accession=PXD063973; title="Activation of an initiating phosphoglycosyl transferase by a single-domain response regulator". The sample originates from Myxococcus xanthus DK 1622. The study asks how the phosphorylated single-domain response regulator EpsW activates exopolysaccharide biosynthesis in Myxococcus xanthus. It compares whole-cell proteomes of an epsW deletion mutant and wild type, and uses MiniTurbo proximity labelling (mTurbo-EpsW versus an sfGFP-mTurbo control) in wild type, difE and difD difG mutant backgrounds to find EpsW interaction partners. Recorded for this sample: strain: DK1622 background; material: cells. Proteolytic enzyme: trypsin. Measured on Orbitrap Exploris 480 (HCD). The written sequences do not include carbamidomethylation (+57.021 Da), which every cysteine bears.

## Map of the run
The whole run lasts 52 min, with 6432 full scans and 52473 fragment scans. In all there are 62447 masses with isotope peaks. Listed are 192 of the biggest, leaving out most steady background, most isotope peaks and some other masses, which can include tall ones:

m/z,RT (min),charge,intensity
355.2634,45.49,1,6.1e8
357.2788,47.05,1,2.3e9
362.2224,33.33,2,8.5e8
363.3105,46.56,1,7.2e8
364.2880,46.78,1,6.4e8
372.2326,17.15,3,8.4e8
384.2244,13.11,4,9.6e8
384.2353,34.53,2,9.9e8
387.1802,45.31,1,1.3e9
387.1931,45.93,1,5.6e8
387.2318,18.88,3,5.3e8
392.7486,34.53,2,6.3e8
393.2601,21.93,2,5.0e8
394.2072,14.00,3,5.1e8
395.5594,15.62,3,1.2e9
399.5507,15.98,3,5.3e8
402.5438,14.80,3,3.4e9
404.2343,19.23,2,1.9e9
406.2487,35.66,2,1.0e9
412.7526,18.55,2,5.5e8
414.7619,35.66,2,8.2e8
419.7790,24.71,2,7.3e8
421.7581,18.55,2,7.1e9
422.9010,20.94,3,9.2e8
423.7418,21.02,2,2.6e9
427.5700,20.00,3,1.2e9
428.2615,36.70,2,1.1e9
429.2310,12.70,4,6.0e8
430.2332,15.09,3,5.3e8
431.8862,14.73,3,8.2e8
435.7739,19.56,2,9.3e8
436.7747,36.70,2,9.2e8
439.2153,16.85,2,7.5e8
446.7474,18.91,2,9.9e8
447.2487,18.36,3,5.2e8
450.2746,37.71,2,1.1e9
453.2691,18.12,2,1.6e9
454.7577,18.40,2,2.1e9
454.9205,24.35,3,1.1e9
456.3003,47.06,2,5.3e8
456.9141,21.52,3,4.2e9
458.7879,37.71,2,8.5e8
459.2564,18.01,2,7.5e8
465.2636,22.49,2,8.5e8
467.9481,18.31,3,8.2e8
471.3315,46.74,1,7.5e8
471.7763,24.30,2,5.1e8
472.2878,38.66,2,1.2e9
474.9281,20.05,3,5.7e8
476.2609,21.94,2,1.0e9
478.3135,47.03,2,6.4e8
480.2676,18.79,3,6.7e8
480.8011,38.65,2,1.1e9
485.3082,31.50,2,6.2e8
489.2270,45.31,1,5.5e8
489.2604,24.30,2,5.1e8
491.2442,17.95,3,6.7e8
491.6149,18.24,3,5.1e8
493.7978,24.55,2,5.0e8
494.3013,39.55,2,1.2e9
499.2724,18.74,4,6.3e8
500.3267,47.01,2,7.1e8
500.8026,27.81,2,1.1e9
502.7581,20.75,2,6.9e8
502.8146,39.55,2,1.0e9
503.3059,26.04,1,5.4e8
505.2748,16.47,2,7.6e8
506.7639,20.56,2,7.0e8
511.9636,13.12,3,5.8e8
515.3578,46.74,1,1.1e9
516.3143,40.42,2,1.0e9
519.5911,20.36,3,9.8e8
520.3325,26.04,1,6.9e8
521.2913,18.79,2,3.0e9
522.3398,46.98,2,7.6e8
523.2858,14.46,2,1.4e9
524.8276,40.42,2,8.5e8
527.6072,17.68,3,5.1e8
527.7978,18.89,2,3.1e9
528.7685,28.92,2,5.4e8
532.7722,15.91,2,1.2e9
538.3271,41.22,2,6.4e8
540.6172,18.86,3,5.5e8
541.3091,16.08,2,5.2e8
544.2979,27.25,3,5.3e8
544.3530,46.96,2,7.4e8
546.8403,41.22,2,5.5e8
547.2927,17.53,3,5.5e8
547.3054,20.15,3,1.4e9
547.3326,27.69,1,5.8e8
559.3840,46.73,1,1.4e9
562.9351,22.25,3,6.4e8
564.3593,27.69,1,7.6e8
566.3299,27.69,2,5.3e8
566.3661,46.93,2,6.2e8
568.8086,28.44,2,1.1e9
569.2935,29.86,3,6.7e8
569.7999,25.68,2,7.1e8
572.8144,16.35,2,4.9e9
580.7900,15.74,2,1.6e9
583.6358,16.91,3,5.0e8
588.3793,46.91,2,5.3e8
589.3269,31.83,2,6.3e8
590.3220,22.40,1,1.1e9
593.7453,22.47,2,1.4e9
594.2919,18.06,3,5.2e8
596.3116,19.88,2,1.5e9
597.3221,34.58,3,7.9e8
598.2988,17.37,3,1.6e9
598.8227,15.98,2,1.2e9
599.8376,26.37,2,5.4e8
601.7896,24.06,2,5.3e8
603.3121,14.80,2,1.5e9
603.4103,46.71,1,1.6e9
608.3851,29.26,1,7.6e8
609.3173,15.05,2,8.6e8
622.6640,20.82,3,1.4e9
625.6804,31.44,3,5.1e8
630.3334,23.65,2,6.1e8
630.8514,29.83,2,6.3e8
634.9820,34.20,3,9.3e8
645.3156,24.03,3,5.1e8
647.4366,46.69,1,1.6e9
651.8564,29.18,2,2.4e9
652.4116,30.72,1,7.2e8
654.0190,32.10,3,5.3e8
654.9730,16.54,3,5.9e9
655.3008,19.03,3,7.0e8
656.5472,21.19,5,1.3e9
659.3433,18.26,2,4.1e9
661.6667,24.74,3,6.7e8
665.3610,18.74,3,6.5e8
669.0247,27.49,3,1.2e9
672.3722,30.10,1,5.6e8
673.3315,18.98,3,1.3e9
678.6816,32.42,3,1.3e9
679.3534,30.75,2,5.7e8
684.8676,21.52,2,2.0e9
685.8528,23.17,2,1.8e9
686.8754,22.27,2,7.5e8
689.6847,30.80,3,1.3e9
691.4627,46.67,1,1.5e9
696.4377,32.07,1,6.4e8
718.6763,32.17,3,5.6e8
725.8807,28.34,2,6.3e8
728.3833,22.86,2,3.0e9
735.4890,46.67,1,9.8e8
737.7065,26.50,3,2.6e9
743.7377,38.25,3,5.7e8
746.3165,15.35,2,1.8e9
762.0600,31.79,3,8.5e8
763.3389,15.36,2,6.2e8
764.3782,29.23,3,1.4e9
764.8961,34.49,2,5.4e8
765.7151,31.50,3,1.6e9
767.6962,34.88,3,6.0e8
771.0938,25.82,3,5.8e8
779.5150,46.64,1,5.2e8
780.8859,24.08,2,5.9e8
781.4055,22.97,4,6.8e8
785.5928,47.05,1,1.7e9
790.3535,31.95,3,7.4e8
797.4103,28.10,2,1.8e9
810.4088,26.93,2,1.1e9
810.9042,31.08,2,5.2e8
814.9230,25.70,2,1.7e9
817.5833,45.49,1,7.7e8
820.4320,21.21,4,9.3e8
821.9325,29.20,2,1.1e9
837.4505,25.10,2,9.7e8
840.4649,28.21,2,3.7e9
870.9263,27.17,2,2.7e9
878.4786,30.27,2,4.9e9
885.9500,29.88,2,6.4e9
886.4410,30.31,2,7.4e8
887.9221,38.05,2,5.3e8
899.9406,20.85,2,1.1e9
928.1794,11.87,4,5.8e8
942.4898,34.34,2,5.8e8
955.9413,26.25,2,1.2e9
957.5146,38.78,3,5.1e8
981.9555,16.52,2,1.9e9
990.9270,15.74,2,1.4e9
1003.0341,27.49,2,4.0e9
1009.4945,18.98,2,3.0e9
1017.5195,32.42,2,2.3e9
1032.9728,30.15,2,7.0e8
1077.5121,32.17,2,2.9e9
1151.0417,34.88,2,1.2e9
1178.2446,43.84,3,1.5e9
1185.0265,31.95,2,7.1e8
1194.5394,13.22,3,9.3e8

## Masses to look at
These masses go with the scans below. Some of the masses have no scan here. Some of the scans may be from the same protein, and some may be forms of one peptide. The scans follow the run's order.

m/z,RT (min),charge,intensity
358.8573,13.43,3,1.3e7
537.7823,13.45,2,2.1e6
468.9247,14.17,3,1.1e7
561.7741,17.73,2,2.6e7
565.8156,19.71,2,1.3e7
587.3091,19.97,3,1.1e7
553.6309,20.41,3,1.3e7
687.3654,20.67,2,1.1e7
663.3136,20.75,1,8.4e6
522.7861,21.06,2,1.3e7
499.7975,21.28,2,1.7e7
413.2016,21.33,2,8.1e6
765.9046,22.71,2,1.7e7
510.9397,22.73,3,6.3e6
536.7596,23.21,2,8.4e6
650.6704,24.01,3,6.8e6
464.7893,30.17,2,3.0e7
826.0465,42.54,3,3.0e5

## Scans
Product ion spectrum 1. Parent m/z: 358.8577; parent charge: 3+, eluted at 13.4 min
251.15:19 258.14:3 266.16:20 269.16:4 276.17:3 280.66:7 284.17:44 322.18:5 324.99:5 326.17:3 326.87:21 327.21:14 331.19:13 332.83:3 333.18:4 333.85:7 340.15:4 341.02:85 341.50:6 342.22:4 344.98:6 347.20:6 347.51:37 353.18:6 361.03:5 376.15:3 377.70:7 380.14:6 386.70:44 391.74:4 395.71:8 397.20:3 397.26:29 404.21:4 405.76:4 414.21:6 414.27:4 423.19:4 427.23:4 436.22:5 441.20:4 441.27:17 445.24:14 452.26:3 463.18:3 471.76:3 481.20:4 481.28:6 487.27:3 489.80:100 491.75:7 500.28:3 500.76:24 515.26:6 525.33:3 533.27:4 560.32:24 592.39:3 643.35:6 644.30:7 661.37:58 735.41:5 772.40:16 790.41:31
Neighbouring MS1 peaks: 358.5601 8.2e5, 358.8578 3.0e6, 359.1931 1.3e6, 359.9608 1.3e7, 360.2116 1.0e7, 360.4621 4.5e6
Shortlist:
#1 GQVETYLHK - 0.99
Protein: Tol-pal system protein YbgF (ygbF, Q1D227)
Peak annotations: y2 284.17, y3 397.26, y4 560.32, y4 2+ 280.66, y5 661.37, y5 2+ 331.19, y6 790.41, y6 2+ 395.71, y7 2+ 445.24, y2-H2O 266.16, y5-H2O 643.35, y5-H2O 2+ 322.18, y6-H2O 772.40, y6-H2O 2+ 386.70, y8-NH3 2+ 500.76, parent-NH3 3+ 353.18, internal-LH 251.15, internal-YLH 414.21, internal-TYLH 515.26

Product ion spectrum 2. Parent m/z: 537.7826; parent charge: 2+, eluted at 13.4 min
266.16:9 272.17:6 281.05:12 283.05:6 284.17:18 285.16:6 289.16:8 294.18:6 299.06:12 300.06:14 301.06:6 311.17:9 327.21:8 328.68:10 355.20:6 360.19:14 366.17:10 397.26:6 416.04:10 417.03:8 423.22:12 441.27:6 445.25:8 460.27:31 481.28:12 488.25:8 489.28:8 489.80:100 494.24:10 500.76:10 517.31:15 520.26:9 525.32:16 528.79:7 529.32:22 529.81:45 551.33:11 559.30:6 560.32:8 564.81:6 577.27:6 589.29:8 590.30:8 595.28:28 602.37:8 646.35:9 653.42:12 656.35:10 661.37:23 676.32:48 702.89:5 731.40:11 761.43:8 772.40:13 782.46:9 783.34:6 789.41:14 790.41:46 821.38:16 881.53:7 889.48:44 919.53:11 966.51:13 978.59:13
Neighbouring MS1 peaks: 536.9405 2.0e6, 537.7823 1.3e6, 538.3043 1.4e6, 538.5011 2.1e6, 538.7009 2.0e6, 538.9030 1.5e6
Same neutral mass as scan 1, in a different charge state and at about the same time. Recurring here: that scan's y2, y3, y4, y5, y6 and y7 2+.
Shortlist:
#1 GQVETYLHK - 0.99
Protein: Tol-pal system protein YbgF (ygbF, Q1D227)
Peak annotations: y2 284.17, y3 397.26, y4 560.32, y5 661.37, y6 790.41, y7 889.48, y7 2+ 445.25, b3 285.16, y6-H2O 772.40, y8-NH3 2+ 500.76
Further peaks fit a co-eluting peptide: DLHQTPELSNQEAK/3 at m/z 537.26, with b4 494.24, y5 589.29, b5 595.28, y6 676.32, y7 789.41, b7 821.38

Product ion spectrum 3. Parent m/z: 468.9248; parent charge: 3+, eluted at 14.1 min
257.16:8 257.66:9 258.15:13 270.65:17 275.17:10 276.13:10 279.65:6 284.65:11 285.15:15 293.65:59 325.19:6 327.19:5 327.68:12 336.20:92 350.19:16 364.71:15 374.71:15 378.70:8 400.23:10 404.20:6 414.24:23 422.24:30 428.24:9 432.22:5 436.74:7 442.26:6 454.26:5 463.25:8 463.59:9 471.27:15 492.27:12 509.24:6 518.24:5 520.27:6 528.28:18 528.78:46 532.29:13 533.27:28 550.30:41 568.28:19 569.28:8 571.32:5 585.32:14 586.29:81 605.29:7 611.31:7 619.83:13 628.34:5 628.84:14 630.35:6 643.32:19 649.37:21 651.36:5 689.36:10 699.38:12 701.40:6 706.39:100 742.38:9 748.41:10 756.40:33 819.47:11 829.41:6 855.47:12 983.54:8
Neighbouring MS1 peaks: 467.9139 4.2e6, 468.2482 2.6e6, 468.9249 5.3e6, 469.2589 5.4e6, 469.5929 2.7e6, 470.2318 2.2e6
Shortlist:
#1 RKDADIGVQFQK - 0.99
Protein: Tol-pal system protein YbgF (ygbF, Q1D227)
Peak annotations: y2 275.17, y3 422.24, y4 550.30, y5 649.37, y5 2+ 325.19, y6 706.39, y7 819.47, b3 400.23, b4 471.27, b5 586.29, b5 2+ 293.65, b6 699.38, b6 2+ 350.19, b7 756.40, b7 2+ 378.70, b8 855.47, b8 2+ 428.24, b9 983.54, b9 2+ 492.27, y2-H2O 257.16, y2-NH3 258.15, y4-H2O 532.29, y4-NH3 533.27, y6-NH3 689.36, b5-H2O 568.28, b5-H2O 2+ 284.65, parent-NH3 3+ 463.25, internal-QF 276.13, internal-GVQ 285.15, internal-QFQ 404.20, internal-GVQF 432.22, parent-NH3 3+ isotope 463.59

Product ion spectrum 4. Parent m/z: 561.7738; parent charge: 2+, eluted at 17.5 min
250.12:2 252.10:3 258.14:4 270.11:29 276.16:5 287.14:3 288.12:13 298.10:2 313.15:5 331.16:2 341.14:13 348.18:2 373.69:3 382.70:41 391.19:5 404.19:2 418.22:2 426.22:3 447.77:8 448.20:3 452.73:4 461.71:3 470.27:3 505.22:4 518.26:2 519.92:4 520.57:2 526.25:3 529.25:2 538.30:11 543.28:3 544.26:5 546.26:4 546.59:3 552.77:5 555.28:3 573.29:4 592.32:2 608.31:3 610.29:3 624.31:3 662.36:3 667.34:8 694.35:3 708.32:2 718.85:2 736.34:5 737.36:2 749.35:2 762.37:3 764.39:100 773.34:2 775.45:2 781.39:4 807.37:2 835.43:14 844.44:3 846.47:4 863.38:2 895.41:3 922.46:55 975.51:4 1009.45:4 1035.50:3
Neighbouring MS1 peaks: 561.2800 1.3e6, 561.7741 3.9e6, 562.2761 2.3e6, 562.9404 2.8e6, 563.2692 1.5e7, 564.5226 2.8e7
Shortlist:
#1 AESAPESYLR - 0.99
Protein: Tol-pal system protein YbgF (ygbF, Q1D227)
Peak annotations: y4 538.30, y5 667.34, y6 764.39, y6 2+ 382.70, y7 835.43, y7 2+ 418.22, y8 922.46, b3 288.12, y6-H2O 2+ 373.69, y8-H2O 2+ 452.73, b3-H2O 270.11, b4-H2O 341.14, parent-H2O 2+ 552.77

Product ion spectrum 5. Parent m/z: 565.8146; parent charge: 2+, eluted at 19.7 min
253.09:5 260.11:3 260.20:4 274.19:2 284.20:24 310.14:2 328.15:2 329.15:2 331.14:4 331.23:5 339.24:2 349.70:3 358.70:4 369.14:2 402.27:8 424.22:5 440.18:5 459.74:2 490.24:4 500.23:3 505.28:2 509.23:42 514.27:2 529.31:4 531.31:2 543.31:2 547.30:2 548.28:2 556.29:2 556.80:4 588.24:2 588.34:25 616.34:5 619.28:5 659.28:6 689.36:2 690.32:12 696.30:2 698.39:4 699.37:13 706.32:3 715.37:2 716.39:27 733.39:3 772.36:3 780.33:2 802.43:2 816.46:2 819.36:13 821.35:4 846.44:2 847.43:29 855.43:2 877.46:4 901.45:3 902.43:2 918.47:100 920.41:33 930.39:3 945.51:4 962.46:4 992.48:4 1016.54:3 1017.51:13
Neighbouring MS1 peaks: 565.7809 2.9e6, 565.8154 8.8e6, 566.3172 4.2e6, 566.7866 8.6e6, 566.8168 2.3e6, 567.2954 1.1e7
Shortlist:
#1 LVAMQGEAALK - 0.99
Protein: Tol-pal system protein YbgF (ygbF, Q1D227)
Peak annotations: y2 260.20, y3 331.23, y4 402.27, y5 531.31, y6 588.34, y7 716.39, y7 2+ 358.70, y8 847.43, y8 2+ 424.22, y9 918.47, y9 2+ 459.74, b3 284.20, y7-H2O 698.39, y7-NH3 699.37, y7-H2O 2+ 349.70, y9-NH3 901.45, internal-MQ 260.11, internal-GEAA 329.15, internal-AMQ 331.14
Further peaks fit a co-eluting peptide: IAESLSPSGLR/2 at m/z 565.32, with y5 529.31, y6 616.34, y8 816.46, y9 945.51, y10 1016.54

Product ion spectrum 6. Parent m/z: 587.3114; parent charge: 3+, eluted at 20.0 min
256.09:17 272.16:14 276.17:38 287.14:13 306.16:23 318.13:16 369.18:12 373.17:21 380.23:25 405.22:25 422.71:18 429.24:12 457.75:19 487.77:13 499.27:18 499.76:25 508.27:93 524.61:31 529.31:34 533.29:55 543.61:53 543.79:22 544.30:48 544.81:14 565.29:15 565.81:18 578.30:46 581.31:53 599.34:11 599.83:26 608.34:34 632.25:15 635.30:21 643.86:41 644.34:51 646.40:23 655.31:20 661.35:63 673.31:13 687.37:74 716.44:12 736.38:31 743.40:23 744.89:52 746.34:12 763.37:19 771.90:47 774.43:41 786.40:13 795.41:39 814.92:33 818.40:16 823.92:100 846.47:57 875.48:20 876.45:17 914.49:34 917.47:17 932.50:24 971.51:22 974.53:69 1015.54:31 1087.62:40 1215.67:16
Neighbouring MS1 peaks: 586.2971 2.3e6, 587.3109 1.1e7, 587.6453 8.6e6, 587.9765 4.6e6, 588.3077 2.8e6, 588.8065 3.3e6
Shortlist:
#1 LGTDSAQIQAELKETR - 0.99
Protein: Tol-pal system protein YbgF (ygbF, Q1D227)
Peak annotations: y2 276.17, y7 846.47, y8 974.53, y8 2+ 487.77, y9 1087.62, y10 1215.67, y10 2+ 608.34, y11 2+ 643.86, y12 2+ 687.37, y13 2+ 744.89, y14 2+ 795.41, y15 2+ 823.92, b3 272.16, b7 673.31, b8 786.40, y10-H2O 2+ 599.34, y10-NH3 2+ 599.83, y13-NH3 2+ 736.38, y15-H2O 2+ 814.92, b4-H2O 369.18, b7-H2O 655.31, parent-H2O 3+ 581.31, internal-SAQ 287.14

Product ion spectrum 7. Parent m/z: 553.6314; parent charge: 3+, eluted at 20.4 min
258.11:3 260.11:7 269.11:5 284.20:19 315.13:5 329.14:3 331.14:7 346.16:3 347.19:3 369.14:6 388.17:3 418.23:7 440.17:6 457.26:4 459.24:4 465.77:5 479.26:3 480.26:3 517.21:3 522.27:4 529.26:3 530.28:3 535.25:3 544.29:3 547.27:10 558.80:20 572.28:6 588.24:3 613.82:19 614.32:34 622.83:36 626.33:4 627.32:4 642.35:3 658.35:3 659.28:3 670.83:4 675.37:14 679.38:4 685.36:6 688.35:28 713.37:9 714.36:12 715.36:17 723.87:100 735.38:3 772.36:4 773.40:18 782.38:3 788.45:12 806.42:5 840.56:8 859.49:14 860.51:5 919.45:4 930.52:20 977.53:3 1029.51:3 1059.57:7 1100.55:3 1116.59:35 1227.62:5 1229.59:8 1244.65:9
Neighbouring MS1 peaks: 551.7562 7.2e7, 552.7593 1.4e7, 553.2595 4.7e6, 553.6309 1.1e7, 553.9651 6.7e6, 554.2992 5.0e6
Relative to scan 5, this peptide measures about 528.26 Da heavier. The peaks in common include scan 5's b3. Moved by the same mass: scan 5's y2 to 788.45 (y7 here), y3 to 859.49 (y8 here), y4 to 930.52 (y9 here), y5 to 1059.57 (y10 here), y6 to 1116.59 (y11 here).
Shortlist:
#1 LVAMQGEAALKEAEAK - 0.99
Protein: Tol-pal system protein YbgF (ygbF, Q1D227)
Peak annotations: y3 347.19, y4 418.23, y5 547.27, y6 675.37, y7 788.45, y8 859.49, y9 930.52, y9 2+ 465.77, y10 1059.57, y10 2+ 530.28, y11 1116.59, y11 2+ 558.80, y12 1244.65, y12 2+ 622.83, y13 2+ 688.35, y13 3+ 459.24, y14 2+ 723.87, y15 2+ 773.40, b3 284.20, y5-H2O 529.26, y9-NH3 2+ 457.26, y12-NH3 1227.62, y12-H2O 2+ 613.82, y12-NH3 2+ 614.32, y14-NH3 2+ 715.36, b8-H2O 782.38, internal-GEA 258.11, internal-MQ 260.11, internal-QGE 315.13, internal-AMQ 331.14, internal-AMQG 388.17

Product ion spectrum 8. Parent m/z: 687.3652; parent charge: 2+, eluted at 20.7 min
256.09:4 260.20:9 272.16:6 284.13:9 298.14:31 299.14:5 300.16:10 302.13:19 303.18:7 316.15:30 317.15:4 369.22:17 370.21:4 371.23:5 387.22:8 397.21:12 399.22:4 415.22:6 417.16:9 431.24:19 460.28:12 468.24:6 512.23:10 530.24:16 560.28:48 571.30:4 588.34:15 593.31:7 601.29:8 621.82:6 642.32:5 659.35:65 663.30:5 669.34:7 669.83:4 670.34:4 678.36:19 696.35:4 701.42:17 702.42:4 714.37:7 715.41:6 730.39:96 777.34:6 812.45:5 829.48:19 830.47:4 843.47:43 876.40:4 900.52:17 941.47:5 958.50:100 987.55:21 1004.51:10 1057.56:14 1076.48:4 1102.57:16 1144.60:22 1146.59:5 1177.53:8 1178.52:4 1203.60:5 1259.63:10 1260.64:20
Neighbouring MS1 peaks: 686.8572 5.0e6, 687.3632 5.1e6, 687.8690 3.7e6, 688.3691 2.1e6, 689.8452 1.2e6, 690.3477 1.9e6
Relative to scan 6, the neutral mass is about 386.20 Da lighter. Shared peaks include that scan's b3. Moved by the same mass: scan 6's y7 to 460.28 (y4 here), y8 to 588.34 (y5 here), y9 to 701.42 (y6 here), y10 to 829.48 (y7 here).
Shortlist:
#1 LGTDSAQIQAELK - 0.99
Protein: Tol-pal system protein YbgF (ygbF, Q1D227)
Peak annotations: y2 260.20, y4 460.28, y5 588.34, y6 701.42, y7 829.48, y8 900.52, y9 987.55, y10 1102.57, y12 1260.64, b3 272.16, y3-H2O 371.23, y5-NH3 571.30, y7-NH3 812.45, y11-H2O 2+ 593.31, y12-H2O 2+ 621.82, parent-H2O 2+ 678.36, internal-QIQ 370.21
Further peaks fit a co-eluting peptide: LDSVDLAVEQQR/2 at m/z 686.86, with y2 303.18, b3 316.15, b4 415.22, y3 431.24, y4 560.28, y5 659.35, b7 714.37, y6 730.39, y7 843.47, y8 958.50, y9 1057.56, y10 1144.60, y11 1259.63

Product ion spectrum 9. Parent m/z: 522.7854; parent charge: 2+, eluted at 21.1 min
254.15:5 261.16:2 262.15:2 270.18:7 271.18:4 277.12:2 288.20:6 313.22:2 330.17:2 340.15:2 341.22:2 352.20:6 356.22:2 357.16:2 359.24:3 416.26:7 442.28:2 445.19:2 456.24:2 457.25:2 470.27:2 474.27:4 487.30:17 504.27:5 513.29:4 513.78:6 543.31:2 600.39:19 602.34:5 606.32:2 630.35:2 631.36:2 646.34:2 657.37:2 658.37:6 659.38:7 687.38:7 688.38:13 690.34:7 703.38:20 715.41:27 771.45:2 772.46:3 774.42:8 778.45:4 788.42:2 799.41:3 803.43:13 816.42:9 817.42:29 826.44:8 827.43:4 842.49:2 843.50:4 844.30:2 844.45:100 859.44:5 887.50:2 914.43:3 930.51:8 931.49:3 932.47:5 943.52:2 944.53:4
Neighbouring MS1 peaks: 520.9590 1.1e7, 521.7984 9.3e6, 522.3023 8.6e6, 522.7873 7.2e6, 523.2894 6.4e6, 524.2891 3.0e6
Shortlist:
#1 TVEDLAQLR - 0.99
Protein: Tol-pal system protein YbgF (ygbF, Q1D227)
Peak annotations: y2 288.20, y3 416.26, y4 487.30, y5 600.39, y6 715.41, y7 844.45, y8 943.52, b3 330.17, b4 445.19, y2-NH3 271.18, y4-NH3 470.27, y7-H2O 826.44, y7-NH3 827.43, parent-H2O 2+ 513.78

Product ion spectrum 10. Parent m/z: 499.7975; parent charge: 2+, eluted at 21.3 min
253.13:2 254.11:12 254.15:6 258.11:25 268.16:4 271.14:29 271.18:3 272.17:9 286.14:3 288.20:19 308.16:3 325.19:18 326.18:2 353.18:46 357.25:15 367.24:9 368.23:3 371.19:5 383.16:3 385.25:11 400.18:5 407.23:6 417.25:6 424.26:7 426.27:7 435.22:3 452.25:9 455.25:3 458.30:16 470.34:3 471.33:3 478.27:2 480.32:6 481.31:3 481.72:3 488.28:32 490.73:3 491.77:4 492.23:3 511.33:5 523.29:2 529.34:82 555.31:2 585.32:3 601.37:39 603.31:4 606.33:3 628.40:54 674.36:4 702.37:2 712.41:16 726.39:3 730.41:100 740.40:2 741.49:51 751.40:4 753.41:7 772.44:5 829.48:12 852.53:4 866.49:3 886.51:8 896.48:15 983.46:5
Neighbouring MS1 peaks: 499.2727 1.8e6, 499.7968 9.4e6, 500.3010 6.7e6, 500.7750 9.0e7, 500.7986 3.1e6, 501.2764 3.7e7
Shortlist:
#1 EQLVATLPK - 0.99
Protein: Tol-pal system protein YbgF (ygbF, Q1D227)
Peak annotations: y3 357.25, y4 458.30, y5 529.34, y6 628.40, y7 741.49, b2 258.11, b3 371.19, y5-H2O 511.33, y8-H2O 2+ 426.27, b3-H2O 353.18, b4-H2O 452.25, b5-H2O 523.29, internal-LVAT 385.25
Further peaks fit a co-eluting peptide: NGVEIAELR/2 at m/z 500.78, with b3 271.14, y2 288.20, b4 400.18, y3 417.25, y4 488.28, y5 601.37, y6 730.41, y7 829.48

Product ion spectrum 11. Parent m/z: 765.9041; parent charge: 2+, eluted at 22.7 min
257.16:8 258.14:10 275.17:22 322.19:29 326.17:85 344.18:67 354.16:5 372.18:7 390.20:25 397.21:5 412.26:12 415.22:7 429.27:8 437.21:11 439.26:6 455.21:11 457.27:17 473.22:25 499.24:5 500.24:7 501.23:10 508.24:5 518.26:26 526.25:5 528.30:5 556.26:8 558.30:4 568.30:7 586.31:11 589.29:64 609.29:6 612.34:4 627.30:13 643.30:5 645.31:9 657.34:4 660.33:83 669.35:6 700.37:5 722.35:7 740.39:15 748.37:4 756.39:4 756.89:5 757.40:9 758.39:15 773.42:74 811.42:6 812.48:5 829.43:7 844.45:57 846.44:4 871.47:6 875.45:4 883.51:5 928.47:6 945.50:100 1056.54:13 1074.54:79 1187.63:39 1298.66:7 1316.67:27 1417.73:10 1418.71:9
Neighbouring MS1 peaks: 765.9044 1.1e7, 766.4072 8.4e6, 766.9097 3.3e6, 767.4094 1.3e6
Shortlist:
#1 ITELETALAAQDQK - 0.99
Protein: Tol-pal system protein YbgF (ygbF, Q1D227)
Peak annotations: y2 275.17, y3 390.20, y4 518.26, y5 589.29, y6 660.33, y7 773.42, y8 844.45, y9 945.50, y10 1074.54, y11 1187.63, y12 1316.67, y13 1417.73, b3 344.18, b4 457.27, b5 586.31, b7 758.39, y2-H2O 257.16, y2-NH3 258.14, y4-NH3 501.23, y6-NH3 643.30, y7-NH3 756.39, y9-NH3 928.47, y10-H2O 1056.54, y12-H2O 1298.66, b3-H2O 326.17, b4-H2O 439.26, b5-H2O 568.30, b6-H2O 669.35, b7-H2O 740.39, a4 429.27, internal-LETA 415.22, internal-TELE 473.22

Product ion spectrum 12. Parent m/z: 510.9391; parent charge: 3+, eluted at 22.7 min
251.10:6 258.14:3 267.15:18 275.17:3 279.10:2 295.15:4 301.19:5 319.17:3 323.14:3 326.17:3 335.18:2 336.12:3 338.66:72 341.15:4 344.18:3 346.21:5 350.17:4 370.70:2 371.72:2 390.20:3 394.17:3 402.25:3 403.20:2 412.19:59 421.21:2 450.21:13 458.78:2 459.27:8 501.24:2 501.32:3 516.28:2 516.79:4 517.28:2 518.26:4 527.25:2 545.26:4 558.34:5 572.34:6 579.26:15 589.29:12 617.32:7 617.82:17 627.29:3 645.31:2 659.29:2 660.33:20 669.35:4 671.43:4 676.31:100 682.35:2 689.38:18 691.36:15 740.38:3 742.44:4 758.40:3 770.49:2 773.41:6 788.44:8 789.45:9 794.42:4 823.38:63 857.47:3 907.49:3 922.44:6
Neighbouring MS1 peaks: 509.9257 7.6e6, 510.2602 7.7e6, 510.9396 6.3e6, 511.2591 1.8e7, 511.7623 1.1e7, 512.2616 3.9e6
Same neutral mass as scan 11, at another charge and at about the same time. Shared peaks include that scan's b3, b7, y2, y3, y4, y5, y6 and y7.
Shortlist:
#1 ITELETALAAQDQK - 0.90
Protein: Tol-pal system protein YbgF (ygbF, Q1D227)
Peak annotations: y2 275.17, y3 390.20, y4 518.26, y5 589.29, y5 2+ 295.15, y6 660.33, y7 773.41, b3 344.18, b7 758.40, y2-NH3 258.14, y4-NH3 501.24, b3-H2O 326.17, b6-H2O 669.35, b7-H2O 740.38
Further peaks fit a co-eluting peptide: VVFPEMSGR/2 at m/z 511.26, with y3 319.17, b3 346.21, y4 450.21, y5 579.26, y6 676.31, y7 823.38, y8 922.44

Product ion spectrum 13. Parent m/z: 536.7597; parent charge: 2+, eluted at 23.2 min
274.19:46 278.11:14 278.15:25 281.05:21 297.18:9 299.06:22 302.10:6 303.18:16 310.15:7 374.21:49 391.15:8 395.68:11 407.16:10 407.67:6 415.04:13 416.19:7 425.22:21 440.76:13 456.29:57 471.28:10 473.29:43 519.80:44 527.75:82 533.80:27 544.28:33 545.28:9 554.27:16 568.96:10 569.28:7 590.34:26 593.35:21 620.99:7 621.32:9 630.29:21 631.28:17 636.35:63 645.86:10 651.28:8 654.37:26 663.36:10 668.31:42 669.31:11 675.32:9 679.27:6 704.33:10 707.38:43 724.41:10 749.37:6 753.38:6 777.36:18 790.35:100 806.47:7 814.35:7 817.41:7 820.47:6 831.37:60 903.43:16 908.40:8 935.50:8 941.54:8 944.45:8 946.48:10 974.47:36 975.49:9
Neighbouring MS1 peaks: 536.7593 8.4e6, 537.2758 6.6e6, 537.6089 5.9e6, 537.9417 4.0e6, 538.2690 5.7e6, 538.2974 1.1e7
Shortlist:
#1 QLYNEFMK - 0.99
Protein: Tol-pal system protein YbgF (ygbF, Q1D227)
Peak annotations: y2 278.15, y3 425.22, y4 554.27, y5 668.31, y6 831.37, y6 2+ 416.19, y7 944.45, y5-NH3 651.28, y6-NH3 814.35, y6-NH3 2+ 407.67, b5-H2O 630.29, b5-NH3 631.28, b6-H2O 777.36, b7-H2O 908.40, parent-H2O 2+ 527.75, internal-YNE 407.16
Further peaks fit a co-eluting peptide: RTGSAAMDLAYVAAGR/3 at m/z 537.27, with y3 303.18, y4 374.21, y5 473.29, b6 544.28, y6 636.35, b7 675.32, y7 707.38, b8 790.35, y8 820.47, b9 903.43, y9 935.50, b10 974.47

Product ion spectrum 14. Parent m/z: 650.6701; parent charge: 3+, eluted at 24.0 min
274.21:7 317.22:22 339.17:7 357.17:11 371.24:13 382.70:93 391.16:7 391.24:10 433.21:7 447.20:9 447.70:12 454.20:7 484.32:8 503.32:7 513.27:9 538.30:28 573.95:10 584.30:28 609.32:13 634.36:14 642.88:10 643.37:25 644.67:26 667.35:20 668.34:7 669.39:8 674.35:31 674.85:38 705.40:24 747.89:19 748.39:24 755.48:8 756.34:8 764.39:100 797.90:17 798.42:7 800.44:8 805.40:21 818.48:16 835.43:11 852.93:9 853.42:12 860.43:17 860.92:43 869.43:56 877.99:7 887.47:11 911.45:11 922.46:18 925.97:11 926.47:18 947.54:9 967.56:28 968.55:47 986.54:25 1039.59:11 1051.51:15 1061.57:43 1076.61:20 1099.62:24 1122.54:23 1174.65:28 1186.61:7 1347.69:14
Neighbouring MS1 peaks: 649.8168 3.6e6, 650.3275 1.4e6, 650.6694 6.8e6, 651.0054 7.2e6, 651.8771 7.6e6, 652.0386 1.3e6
Compared with scan 4, this peptide measures about 827.46 Da heavier. Shared peaks include scan 4's y4, y5, y6, y6 2+, y7 and y8.
Shortlist:
#1 VLQDFPKAESAPESYLR - 0.99
Protein: Tol-pal system protein YbgF (ygbF, Q1D227)
Peak annotations: y4 538.30, y5 667.35, y6 764.39, y6 2+ 382.70, y7 835.43, y8 922.46, y9 1051.51, y10 1122.54, y12 1347.69, y12 2+ 674.35, y13 2+ 747.89, y14 2+ 805.40, y15 2+ 869.43, y16 2+ 925.97, b11 1186.61, y15-H2O 2+ 860.43, y15-NH3 2+ 860.92, parent-H2O 3+ 644.67, internal-QDF 391.16, internal-PKAES 513.27, internal-PKAESA 584.30, y12 2+ isotope 674.85, y13 2+ isotope 748.39, y16 2+ isotope 926.47

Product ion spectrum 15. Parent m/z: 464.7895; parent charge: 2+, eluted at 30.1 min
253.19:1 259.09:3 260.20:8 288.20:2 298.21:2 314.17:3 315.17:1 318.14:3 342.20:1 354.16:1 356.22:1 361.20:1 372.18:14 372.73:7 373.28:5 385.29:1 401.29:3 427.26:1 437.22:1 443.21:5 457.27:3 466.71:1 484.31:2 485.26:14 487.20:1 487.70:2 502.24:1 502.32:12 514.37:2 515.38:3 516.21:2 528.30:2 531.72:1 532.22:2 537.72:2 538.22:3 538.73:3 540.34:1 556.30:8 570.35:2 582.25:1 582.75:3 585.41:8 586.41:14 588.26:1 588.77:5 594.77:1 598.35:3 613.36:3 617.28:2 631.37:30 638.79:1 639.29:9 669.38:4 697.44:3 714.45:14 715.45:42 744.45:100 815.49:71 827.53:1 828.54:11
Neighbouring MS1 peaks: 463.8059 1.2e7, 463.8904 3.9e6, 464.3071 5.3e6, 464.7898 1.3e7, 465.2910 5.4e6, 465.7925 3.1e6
Shortlist:
#1 LALEELIK - 0.99
Protein: Tol-pal system protein YbgF (ygbF, Q1D227)
Peak annotations: y2 260.20, y3 373.28, y4 502.32, y5 631.37, y6 744.45, y6 2+ 372.73, y7 815.49, b3 298.21, b4 427.26, b5 556.30, b6 669.38, y4-H2O 484.31, y5-H2O 613.36, a5 528.30, internal-EE 259.09, internal-ALE 314.17, internal-LEE-H2O 354.16, internal-ELI 356.22, internal-LEE 372.18, internal-ALEE 443.21, internal-LEEL 485.26
Further peaks fit a co-eluting peptide: VLEALLLR/2 at m/z 463.81, with y2 288.20, y3 401.29, y4 514.37, y5 585.41, y6 714.45

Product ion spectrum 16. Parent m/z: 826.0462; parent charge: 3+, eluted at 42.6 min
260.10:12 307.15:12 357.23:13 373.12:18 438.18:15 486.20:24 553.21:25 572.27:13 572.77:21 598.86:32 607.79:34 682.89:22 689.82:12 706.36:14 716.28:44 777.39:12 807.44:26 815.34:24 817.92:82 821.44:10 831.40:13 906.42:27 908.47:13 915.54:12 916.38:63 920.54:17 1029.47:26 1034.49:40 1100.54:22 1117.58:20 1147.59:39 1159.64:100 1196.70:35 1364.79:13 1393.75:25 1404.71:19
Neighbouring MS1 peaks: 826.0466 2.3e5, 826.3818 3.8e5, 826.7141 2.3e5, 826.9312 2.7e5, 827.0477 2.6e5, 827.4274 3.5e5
Shortlist:
#1 TGVEMEALTAACAAALTVYDMCK - 0.90
Protein: Molybdenum cofactor biosynthesis protein C (moaC, Q1DAX9)
Peak annotations: y2 307.15, y3 438.18, y4 553.21, y5 716.28, y6 815.34, y7 916.38, y8 1029.47, b8 831.40, y17-H2O 2+ 906.42
Further peaks fit a co-eluting peptide: DMGSIIQEAMATVER/2 at m/z 825.89, with y6 706.36, y7 777.39, y9 1034.49, y10 1147.59

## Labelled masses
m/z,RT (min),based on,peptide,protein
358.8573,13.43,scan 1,GQVETYLHK,ygbF
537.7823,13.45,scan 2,GQVETYLHK,ygbF
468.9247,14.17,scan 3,RKDADIGVQFQK,ygbF
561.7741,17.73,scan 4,AESAPESYLR,ygbF
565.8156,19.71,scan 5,LVAMQGEAALK,ygbF
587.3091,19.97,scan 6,LGTDSAQIQAELKETR,ygbF
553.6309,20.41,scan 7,LVAMQGEAALKEAEAK,ygbF
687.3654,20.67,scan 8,LGTDSAQIQAELK,ygbF
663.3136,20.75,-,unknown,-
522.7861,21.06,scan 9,TVEDLAQLR,ygbF
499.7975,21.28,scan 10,EQLVATLPK,ygbF
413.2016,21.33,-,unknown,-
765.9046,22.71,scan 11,ITELETALAAQDQK,ygbF
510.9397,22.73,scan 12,ITELETALAAQDQK,ygbF
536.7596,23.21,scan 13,QLYNEFMK,ygbF
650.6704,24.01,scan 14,VLQDFPKAESAPESYLR,ygbF
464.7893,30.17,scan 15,LALEELIK,ygbF
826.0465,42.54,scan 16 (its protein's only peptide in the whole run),TGVEMEALTAACAAALTVYDMCK,moaC (rests on one peptide)

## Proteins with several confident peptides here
- Scans 1, 2, 3, 4, 5, 6, 7, 8, 9, 10, 11, 12, 13, 14 and 15: 13 peptides of Tol-pal system protein YbgF (ygbF, Q1D227). These scans cover residues 75-99, 120-179, 212-219, 254-270 and 286-293 of its 323 residues.